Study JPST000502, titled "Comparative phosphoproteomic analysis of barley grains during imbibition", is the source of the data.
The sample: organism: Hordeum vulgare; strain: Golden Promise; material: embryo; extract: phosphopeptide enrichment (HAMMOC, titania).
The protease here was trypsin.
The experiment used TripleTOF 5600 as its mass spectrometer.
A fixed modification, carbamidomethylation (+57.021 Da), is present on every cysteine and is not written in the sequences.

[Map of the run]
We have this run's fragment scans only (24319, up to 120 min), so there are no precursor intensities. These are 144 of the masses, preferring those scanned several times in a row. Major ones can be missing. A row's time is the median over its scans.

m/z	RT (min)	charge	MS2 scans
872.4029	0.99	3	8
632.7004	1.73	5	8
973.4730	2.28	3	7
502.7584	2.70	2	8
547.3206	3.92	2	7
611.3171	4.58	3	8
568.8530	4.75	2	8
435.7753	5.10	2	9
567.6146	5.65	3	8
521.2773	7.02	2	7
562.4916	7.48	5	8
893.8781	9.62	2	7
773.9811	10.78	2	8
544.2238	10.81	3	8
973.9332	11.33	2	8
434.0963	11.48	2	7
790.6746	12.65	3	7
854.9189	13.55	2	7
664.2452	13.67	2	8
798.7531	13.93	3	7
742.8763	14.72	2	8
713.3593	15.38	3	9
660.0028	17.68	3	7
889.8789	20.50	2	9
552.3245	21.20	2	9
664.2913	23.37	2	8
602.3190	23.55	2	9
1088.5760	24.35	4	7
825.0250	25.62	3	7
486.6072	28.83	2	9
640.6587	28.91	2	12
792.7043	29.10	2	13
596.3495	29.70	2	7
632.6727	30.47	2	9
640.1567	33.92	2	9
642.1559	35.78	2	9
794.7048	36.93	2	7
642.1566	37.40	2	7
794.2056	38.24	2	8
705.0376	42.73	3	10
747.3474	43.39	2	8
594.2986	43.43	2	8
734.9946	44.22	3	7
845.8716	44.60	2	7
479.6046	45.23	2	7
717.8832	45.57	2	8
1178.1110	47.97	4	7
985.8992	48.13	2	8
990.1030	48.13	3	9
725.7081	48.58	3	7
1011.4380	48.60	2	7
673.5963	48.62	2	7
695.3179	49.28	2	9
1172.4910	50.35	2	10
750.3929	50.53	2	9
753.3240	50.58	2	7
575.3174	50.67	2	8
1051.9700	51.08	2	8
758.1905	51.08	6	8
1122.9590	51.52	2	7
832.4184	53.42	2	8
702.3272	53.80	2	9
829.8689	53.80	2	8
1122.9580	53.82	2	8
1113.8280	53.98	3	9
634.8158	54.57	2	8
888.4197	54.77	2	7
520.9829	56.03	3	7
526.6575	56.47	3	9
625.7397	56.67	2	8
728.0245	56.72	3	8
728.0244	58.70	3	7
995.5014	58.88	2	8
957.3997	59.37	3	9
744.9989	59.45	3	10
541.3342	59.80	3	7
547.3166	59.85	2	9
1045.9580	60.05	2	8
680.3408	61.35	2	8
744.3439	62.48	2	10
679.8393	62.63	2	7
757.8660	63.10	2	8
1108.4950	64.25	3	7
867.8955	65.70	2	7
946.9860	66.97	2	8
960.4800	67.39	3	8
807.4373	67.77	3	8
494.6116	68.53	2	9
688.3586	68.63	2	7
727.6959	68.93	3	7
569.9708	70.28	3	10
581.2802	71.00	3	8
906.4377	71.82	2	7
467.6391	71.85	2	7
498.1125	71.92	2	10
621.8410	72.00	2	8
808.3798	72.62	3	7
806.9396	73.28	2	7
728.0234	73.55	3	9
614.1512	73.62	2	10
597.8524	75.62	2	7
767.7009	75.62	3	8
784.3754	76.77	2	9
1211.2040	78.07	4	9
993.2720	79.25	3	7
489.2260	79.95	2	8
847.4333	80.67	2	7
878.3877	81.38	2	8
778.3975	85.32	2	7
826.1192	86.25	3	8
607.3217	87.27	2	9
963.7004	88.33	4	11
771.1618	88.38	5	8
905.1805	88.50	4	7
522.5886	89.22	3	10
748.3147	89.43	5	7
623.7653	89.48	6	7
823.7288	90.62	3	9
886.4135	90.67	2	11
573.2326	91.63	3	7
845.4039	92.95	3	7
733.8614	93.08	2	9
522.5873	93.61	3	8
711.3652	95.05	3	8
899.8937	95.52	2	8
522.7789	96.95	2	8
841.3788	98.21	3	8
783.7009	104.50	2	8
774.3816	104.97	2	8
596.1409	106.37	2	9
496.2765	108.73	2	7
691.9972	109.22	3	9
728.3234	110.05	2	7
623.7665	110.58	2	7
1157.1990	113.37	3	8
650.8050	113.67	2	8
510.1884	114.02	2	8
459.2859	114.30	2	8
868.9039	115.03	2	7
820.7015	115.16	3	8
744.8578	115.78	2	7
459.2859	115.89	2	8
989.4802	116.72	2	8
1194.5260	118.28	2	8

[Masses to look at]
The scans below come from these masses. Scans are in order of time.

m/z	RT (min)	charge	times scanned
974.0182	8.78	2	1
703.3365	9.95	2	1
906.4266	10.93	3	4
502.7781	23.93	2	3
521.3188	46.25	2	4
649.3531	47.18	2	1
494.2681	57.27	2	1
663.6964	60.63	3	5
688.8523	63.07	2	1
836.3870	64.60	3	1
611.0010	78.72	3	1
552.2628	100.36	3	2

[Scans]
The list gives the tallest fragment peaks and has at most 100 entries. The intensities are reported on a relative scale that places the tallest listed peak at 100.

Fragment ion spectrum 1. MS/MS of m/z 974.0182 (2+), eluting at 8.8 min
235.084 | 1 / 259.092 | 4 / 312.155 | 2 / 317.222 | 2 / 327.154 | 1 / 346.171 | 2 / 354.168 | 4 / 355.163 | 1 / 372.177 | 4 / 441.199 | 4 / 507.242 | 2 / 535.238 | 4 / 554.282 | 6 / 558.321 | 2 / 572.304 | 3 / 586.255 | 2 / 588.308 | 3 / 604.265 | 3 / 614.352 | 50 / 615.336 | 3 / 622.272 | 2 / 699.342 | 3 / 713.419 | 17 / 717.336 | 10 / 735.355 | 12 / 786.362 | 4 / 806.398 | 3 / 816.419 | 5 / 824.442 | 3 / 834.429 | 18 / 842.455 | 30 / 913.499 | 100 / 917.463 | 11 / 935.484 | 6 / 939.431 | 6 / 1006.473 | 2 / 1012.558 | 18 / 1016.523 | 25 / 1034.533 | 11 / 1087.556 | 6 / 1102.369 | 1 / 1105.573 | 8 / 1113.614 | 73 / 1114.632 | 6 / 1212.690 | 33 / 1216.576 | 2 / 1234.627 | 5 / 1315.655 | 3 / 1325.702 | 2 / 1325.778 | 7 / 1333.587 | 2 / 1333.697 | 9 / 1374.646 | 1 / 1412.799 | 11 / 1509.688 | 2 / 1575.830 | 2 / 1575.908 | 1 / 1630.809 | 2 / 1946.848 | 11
Matches:
1. EELYSLVTVAEVPAEGLK	99%
Identified fragments: b2 259.092, y3 317.222, b3-H2O 354.168, PAEG internal 355.163, b3 372.177, a4 507.242, b4 535.238, b5-H2O 604.265, y6 614.352, b5 622.272, y7 713.419, b6-H2O 717.336, b6 735.355, b7-H2O 816.419, y8-H2O 824.442, b7 834.429, y8 842.455, y9 913.499, b8-H2O 917.463, b8 935.484, y10 1012.558, b9-H2O 1016.523, b9 1034.533, b10-H2O 1087.556, b10 1105.573, y11 1113.614, y12 1212.690, b11 1234.627, b12-H2O 1315.655, y13 1325.778, b12 1333.697, y14 1412.799, b15 1630.809

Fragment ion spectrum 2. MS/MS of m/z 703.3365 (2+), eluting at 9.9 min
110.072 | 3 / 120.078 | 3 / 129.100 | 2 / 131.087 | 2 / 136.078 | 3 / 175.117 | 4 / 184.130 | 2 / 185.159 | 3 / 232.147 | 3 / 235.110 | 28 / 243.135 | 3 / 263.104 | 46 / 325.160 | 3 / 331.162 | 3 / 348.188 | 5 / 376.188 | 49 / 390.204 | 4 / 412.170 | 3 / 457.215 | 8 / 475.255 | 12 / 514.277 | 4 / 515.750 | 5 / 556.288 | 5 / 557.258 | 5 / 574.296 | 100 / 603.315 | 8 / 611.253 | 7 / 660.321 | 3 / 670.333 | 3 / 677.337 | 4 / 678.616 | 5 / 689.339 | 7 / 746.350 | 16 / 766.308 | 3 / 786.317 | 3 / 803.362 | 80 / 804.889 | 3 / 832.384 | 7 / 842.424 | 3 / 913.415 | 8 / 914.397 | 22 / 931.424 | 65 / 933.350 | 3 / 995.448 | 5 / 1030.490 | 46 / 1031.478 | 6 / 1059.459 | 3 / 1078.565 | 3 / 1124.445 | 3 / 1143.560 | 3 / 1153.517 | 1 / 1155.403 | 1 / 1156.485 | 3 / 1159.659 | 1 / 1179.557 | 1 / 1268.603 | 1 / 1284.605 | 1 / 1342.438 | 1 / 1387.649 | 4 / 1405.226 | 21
Matches:
1. DFIVQGGDPSGTGR	99%
Identified fragments: imm. F 120.078, y1 175.117, a2 235.110, b2 263.104, a3 348.188, b3 376.188, y4 390.204, y10-H2O^2 457.215, b4 475.255, y11^2 515.750, y6-H2O 556.288, y6 574.296, b5 603.315, y8 746.350, y9 803.362, b8 832.384, y10-H2O 913.415, y10-NH3 914.397, y10 931.424, y11 1030.490, y12 1143.560

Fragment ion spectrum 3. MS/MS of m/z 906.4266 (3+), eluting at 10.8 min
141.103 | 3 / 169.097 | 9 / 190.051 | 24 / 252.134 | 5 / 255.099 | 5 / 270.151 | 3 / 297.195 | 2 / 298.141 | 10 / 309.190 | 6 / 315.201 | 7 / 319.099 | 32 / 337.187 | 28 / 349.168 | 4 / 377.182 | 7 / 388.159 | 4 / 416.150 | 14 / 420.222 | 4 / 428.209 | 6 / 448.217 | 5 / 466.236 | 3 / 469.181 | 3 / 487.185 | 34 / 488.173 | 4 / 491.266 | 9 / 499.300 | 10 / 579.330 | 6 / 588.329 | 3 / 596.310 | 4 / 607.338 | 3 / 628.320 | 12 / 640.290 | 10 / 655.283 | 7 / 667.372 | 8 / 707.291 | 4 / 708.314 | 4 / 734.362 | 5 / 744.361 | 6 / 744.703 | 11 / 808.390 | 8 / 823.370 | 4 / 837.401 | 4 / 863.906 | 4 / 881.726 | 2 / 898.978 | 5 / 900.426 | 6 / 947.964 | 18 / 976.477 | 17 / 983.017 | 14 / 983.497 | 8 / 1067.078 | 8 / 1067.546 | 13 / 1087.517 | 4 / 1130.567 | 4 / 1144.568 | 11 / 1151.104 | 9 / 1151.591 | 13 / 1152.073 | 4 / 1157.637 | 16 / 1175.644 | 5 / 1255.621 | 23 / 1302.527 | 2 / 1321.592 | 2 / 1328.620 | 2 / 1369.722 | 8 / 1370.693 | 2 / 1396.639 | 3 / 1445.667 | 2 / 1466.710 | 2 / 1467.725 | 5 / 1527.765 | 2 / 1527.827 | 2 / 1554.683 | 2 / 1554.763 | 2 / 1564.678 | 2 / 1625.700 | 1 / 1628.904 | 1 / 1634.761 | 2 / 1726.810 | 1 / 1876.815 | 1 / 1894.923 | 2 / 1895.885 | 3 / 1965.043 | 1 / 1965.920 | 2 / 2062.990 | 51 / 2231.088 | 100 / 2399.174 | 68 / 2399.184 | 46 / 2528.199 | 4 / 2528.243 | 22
Matches:
1. (ac)-M(ox)EPAPAPAPATASPDPAPRS(ph)PAPSPAK	75%
2. (ac)-M(ox)EPAPAPAPATASPDPAPRSPAPS(ph)PAK	25%
The peaks do not settle the modification site.
Identified fragments, assuming the first: PA-CO internal 141.103, PA internal 169.097, b1 190.051, b2-CH4SO 255.099, y3-H2O 297.195, EPA internal 298.141, y3 315.201, b2 319.099, PAPA internal 337.187, a3 388.159, b3 416.150, b4-H2O 469.181, b4 487.185, y12-H3PO4^2 579.330, y12^2 628.320, b6 655.283, y7 667.372, y14^2 734.362, b8 823.370, y17^2 863.906, y19-H3PO4^2 898.978, precursor-H2O^3 900.426, y19^2 947.964, y21-H3PO4^2 983.017, y23-H3PO4^2 1067.078, y10 1087.517, y25-H3PO4^2 1151.104, y12-H3PO4 1157.637, y12 1255.621, y14-H3PO4 1369.722, y14 1467.725, y16-H3PO4 1527.765, y17 1726.810, y19 1894.923, y21-H3PO4 1965.043, y20 1965.920, y21 2062.990, y23 2231.088, y25 2399.174, y26 2528.199

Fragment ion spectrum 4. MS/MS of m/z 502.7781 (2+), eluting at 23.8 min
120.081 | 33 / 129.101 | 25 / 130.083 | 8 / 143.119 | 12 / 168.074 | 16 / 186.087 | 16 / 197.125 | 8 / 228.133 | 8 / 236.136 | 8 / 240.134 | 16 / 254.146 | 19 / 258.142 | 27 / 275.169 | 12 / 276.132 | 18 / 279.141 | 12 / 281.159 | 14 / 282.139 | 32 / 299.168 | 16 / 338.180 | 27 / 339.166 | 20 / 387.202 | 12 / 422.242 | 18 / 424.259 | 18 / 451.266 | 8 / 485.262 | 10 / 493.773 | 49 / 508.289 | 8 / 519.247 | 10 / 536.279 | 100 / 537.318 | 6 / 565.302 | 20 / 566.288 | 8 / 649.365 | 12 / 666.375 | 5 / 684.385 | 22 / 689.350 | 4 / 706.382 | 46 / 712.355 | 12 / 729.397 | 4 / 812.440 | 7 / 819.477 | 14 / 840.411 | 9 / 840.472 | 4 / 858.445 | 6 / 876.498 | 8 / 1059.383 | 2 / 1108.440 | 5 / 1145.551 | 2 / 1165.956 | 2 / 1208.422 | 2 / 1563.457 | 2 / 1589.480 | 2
Matches:
1. QGIGIGGFQK	99%
Identified fragments: imm. F 120.081, y1-H2O 129.101, b2-H2O 168.074, b2 186.087, GIG internal 228.133, y2-NH3 258.142, y2 275.169, FQ internal 276.132, b3-H2O 281.159, b3 299.168, b4-H2O 338.180, b4-NH3 339.166, y3 422.242, b5-H2O 451.266, precursor-H2O^2 493.773, b6-H2O 508.289, y5-NH3 519.247, y5 536.279, b7-H2O 565.302, b7-NH3 566.288, y6 649.365, y7-NH3 689.350, y7 706.382, y8 819.477, b9 858.445, y9 876.498

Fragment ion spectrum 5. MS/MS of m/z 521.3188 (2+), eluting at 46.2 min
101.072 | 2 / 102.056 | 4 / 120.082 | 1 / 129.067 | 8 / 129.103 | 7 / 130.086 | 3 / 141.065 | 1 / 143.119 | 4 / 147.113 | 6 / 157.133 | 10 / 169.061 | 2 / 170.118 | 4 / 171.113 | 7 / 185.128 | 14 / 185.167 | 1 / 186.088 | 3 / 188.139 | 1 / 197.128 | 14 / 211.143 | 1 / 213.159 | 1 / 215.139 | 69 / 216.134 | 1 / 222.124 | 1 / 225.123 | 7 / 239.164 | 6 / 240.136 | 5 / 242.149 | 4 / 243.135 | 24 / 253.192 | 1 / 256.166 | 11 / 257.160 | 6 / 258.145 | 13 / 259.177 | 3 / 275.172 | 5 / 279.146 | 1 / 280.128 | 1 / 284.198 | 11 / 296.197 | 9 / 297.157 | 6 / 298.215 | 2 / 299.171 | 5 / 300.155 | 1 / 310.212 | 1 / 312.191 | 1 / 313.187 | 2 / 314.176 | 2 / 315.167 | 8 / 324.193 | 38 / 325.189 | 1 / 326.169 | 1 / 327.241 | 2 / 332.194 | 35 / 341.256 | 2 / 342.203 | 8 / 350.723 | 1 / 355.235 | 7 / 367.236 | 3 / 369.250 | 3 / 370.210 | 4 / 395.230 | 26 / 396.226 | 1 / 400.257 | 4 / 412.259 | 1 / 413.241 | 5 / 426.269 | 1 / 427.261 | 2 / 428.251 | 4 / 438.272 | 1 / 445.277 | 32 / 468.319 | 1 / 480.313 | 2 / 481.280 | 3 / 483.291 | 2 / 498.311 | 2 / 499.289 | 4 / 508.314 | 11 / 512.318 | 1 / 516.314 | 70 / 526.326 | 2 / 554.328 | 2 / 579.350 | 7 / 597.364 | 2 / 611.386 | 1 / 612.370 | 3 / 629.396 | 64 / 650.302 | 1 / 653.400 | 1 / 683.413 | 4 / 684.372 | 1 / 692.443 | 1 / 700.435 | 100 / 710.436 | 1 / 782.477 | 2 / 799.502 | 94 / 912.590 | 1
Matches:
1. EIVALALGQK	99%
Identified fragments: imm. Q 101.072, a1 102.056, y1-H2O 129.103, y1-NH3 130.086, VA-CO internal 143.119, y1 147.113, AL-CO internal 157.133, VA internal 171.113, AL internal 185.128, IV-CO internal 185.167, GQ internal 186.088, IV internal 213.159, a2 215.139, b2-H2O 225.123, ALG internal 242.149, b2 243.135, ALA internal 256.166, y2-H2O 257.160, y2-NH3 258.145, y2 275.172, IVA internal 284.198, LAL internal 298.215, LGQ internal 299.171, y3-NH3 315.167, b3-H2O 324.193, y3 332.194, b3 342.203, y7^2 350.723, VALA internal 355.235, ALAL internal 369.250, ALGQ internal 370.210, b4-H2O 395.230, y8^2 400.257, b4 413.241, y4-NH3 428.251, y4 445.277, y5-NH3 499.289, b5-H2O 508.314, precursor-H2O^2 512.318, y5 516.314, b5 526.326, b6-H2O 579.350, b6 597.364, y6-NH3 612.370, y6 629.396, y7-NH3 683.413, b7-H2O 692.443, y7 700.435, y8-NH3 782.477, y8 799.502, y9 912.590

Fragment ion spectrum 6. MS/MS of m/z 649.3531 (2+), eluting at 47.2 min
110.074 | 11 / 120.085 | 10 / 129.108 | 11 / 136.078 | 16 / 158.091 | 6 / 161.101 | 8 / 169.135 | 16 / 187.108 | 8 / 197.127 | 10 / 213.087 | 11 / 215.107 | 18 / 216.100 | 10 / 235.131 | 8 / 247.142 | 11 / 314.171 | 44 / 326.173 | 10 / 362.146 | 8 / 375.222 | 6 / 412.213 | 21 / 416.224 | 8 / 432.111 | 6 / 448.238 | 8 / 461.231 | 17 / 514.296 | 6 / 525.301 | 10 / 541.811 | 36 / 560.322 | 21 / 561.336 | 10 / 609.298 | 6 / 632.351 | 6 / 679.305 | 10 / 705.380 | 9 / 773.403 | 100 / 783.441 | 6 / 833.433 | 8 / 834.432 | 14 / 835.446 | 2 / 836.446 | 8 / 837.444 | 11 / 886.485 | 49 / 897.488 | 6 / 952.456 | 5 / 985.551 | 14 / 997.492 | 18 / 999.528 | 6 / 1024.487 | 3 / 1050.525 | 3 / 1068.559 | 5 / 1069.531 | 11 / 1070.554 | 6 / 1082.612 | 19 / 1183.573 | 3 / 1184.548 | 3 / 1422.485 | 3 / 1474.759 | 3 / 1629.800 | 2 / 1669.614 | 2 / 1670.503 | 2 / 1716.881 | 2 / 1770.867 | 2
Matches:
1. SGAPVLPDLEATK	90%
Identified fragments: b3 216.100, LEA internal 314.171, b5 412.213, y4 448.238, b6 525.301, y10^2 541.811, y7 773.403, y8 886.485, y9 985.551, y10 1082.612

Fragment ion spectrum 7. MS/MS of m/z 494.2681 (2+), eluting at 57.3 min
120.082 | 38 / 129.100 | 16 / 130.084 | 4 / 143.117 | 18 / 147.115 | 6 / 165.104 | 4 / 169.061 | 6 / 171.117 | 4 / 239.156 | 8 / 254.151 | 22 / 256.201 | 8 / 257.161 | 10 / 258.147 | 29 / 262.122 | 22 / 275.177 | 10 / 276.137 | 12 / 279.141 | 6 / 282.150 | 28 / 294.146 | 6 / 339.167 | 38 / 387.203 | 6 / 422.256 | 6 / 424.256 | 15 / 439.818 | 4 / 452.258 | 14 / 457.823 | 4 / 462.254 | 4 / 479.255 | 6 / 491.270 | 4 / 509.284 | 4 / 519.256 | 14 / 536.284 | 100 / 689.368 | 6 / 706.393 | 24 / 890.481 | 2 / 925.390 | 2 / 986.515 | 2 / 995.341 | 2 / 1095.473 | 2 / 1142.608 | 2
Relative to scan 4, this peptide measures about 17.02 Da lighter. The peaks in common include that scan's y2, y5 and y7. Moved by the same mass: scan 4's b2 to 169.061, b3 to 282.150.
Matches:
1. (pyro)-QGIGIGGFQK	99%
Identified fragments: imm. F 120.082, y1-NH3 130.084, y1 147.115, b2 169.061, a3 254.151, y2-H2O 257.161, y2-NH3 258.147, GGF internal 262.122, y2 275.177, FQ internal 276.137, b3 282.150, b4 339.167, a5 424.256, b5 452.258, y4 479.255, b6-H2O 491.270, b6 509.284, y5-NH3 519.256, y5 536.284, y7-NH3 689.368, y7 706.393

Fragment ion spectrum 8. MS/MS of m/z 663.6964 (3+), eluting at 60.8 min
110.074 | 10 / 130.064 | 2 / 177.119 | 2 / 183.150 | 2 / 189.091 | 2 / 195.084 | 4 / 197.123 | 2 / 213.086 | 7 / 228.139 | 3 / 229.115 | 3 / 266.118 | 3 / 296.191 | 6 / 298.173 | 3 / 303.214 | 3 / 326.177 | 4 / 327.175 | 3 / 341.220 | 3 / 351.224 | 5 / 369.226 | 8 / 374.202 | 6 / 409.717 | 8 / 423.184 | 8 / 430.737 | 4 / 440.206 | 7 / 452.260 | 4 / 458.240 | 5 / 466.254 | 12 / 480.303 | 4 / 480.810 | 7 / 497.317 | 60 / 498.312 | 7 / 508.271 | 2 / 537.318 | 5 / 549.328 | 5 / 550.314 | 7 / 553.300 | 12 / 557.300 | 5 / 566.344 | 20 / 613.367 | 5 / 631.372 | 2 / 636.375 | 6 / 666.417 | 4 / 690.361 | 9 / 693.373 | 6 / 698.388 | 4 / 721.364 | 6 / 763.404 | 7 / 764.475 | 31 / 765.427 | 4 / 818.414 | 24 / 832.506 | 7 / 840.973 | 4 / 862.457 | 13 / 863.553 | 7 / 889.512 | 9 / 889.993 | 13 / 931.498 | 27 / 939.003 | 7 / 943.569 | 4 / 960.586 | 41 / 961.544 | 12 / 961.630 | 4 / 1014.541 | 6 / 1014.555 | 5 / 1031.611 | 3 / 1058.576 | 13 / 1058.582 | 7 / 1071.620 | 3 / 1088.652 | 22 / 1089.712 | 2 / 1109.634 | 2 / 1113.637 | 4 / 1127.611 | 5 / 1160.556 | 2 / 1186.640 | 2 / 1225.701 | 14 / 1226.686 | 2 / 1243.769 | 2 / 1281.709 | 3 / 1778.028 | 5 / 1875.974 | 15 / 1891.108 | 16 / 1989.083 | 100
Matches:
1. IPDLNLHGAPVVVS(ph)PPRK	99%
Identified fragments: imm. H 110.074, a2 183.150, PD internal 213.086, a3 298.173, y2 303.214, b3 326.177, LNL internal 341.220, b8^2 430.737, b9^2 466.254, y9-H3PO4^2 480.810, y4 497.317, b5 553.300, y5-H3PO4 566.344, y12-H3PO4^2 613.367, PDLNLH internal 690.361, y7-H3PO4 764.475, y16-H3PO4^2 840.973, y7 862.457, y8-H3PO4 863.553, y17-H3PO4^2 889.512, b9 931.498, y9-H3PO4 960.586, y9 1058.576, y11-H3PO4 1088.652, b11 1127.611, y11 1186.640, y12-H3PO4 1225.701, b12 1226.686, y17-H3PO4 1778.028, y17 1875.974

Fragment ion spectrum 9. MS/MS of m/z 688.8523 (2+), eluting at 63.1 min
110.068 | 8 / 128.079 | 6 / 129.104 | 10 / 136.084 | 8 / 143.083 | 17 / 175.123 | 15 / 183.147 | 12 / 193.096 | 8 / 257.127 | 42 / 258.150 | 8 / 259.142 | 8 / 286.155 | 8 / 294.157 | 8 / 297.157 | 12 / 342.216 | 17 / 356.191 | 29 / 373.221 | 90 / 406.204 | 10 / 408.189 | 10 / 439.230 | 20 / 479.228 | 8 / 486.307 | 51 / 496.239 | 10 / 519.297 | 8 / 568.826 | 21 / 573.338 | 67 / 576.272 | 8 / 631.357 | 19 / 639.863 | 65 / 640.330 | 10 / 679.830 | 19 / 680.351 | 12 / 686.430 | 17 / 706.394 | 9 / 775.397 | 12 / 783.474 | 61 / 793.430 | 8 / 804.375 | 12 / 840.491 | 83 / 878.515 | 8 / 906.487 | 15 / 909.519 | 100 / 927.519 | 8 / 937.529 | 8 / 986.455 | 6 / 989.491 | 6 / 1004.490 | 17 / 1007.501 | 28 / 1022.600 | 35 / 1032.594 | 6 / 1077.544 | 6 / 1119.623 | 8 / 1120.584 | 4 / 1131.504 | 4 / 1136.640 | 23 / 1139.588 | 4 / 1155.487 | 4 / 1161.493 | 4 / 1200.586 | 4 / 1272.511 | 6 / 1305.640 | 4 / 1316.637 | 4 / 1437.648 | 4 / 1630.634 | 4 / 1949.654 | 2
Matches:
1. AANLS(ph)GPLSLPTR	99%
Identified fragments: b2 143.083, y1 175.123, b3 257.127, y2-NH3 259.142, y3-NH3 356.191, y3 373.221, b5-H3PO4 439.230, y4 486.307, y11-H3PO4^2 568.826, y5 573.338, precursor-H3PO4^2 639.863, precursor-NH3^2 680.351, y6 686.430, b8-H3PO4 706.394, y7 783.474, b9-H3PO4 793.430, b8 804.375, y8 840.491, y9-H3PO4 909.519, y9-H2O 989.491, b10 1004.490, y9 1007.501, y10-H3PO4 1022.600, y10 1120.584, y11-H3PO4 1136.640

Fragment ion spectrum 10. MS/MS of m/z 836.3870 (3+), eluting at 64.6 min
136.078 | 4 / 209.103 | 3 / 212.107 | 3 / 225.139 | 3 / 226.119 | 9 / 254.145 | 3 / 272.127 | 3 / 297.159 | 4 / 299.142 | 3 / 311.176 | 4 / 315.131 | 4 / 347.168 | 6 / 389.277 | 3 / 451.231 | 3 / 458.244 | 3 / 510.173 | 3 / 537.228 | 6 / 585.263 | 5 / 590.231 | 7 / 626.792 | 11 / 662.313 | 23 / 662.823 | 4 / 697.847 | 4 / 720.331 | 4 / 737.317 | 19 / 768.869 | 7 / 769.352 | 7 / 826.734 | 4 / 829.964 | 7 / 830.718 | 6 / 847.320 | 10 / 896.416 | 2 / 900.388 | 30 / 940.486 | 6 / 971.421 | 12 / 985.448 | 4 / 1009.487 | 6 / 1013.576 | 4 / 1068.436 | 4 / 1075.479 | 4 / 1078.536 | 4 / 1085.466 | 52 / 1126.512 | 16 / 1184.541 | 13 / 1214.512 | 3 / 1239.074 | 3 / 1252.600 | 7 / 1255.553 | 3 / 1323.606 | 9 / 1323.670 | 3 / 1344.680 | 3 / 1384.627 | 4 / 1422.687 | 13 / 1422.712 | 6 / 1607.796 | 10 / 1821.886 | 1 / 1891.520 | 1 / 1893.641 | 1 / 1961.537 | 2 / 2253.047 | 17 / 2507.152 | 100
Matches:
1. KLEEHSGDLNEAVNAYFNEGDR	90%
Identified fragments: imm. Y 136.078, NEA internal 315.131, y3 347.168, b11^2 626.792, b12^2 662.313, y6 737.317, b14^2 768.869, precursor-NH3^3 830.718, b8 896.416, y7 900.388, y8 971.421, b9 1009.487, y9-NH3 1068.436, y9 1085.466, y10 1184.541, b11 1252.600, y11 1255.553, b12 1323.606, y12 1384.627, b13 1422.687, b15 1607.796, precursor 2507.152

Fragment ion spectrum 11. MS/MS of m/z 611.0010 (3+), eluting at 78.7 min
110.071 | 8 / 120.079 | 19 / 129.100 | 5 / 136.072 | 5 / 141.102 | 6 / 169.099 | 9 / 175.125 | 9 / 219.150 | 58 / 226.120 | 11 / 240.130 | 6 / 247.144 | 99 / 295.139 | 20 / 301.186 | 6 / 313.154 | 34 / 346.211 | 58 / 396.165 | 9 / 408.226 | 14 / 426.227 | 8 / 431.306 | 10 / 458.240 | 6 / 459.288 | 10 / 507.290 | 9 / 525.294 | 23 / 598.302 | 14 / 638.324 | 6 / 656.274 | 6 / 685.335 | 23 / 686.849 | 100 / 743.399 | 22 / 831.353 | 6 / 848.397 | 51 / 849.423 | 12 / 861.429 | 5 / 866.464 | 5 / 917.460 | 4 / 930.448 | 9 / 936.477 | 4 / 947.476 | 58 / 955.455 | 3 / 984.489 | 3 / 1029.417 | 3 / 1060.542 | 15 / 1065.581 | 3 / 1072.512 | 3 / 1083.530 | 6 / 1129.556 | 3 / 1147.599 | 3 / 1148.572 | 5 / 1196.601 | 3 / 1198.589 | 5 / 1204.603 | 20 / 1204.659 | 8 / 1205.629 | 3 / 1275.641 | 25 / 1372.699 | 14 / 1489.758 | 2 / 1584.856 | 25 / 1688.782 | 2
Matches:
1. VFVIPAGSIVYSANTHR	99%
Identified fragments: imm. H 110.071, imm. F 120.079, a2 219.150, PAG internal 226.120, b2 247.144, b3 346.211, b4 459.288, y5 598.302, y12^2 638.324, y6 685.335, y13^2 686.849, y14^2 743.399, y7 848.397, y16^2 866.464, y8-NH3 930.448, y8 947.476, y9 1060.542, y10-H2O 1129.556, y10 1147.599, y11 1204.603, y12 1275.641, y13 1372.699, y15 1584.856

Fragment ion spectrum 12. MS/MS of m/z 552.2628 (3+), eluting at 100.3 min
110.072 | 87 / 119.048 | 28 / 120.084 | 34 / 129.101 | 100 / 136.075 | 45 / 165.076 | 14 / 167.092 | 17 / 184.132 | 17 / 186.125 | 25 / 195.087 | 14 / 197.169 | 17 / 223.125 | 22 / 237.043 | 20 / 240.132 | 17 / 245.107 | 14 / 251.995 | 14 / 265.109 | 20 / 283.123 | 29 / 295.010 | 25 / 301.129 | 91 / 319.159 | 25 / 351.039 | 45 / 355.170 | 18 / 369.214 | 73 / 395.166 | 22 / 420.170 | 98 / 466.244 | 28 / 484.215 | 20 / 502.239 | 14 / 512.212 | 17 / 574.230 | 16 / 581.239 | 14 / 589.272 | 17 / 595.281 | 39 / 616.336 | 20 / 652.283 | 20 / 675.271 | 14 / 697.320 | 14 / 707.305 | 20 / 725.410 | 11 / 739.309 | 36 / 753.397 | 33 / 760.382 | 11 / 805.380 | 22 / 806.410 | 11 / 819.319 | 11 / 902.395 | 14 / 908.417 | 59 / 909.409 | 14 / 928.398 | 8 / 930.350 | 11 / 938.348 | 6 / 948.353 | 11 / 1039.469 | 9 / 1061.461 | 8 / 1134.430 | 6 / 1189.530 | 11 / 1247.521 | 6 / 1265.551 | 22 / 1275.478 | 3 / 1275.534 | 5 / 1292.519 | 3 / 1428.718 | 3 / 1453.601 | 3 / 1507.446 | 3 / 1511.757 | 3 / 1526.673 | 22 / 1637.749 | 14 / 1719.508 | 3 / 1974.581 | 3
Matches:
1. KLESSAHYSADFGKD	99%
Identified fragments: imm. H 110.072, imm. Y 136.075, y3 319.159, b9^2 502.239, b11^2 595.281, b6 616.336, y6 652.283, b13^2 697.320, y13^2 707.305, b7 753.397, y8 902.395, y9 1039.469, b11 1189.530, y14 1526.673

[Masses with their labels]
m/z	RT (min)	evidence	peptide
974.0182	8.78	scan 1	EELYSLVTVAEVPAEGLK
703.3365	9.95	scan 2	DFIVQGGDPSGTGR
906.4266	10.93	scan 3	(ac)-M(ox)EPAPAPAPATASPDPAPRS(ph)PAPSPAK (site uncertain)
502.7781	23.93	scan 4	QGIGIGGFQK
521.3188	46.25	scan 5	EIVALALGQK
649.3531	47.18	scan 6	SGAPVLPDLEATK
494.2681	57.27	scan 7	(pyro)-QGIGIGGFQK
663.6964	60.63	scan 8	IPDLNLHGAPVVVS(ph)PPRK
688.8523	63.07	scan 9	AANLS(ph)GPLSLPTR
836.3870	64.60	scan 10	KLEEHSGDLNEAVNAYFNEGDR
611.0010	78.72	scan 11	VFVIPAGSIVYSANTHR
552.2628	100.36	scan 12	KLESSAHYSADFGKD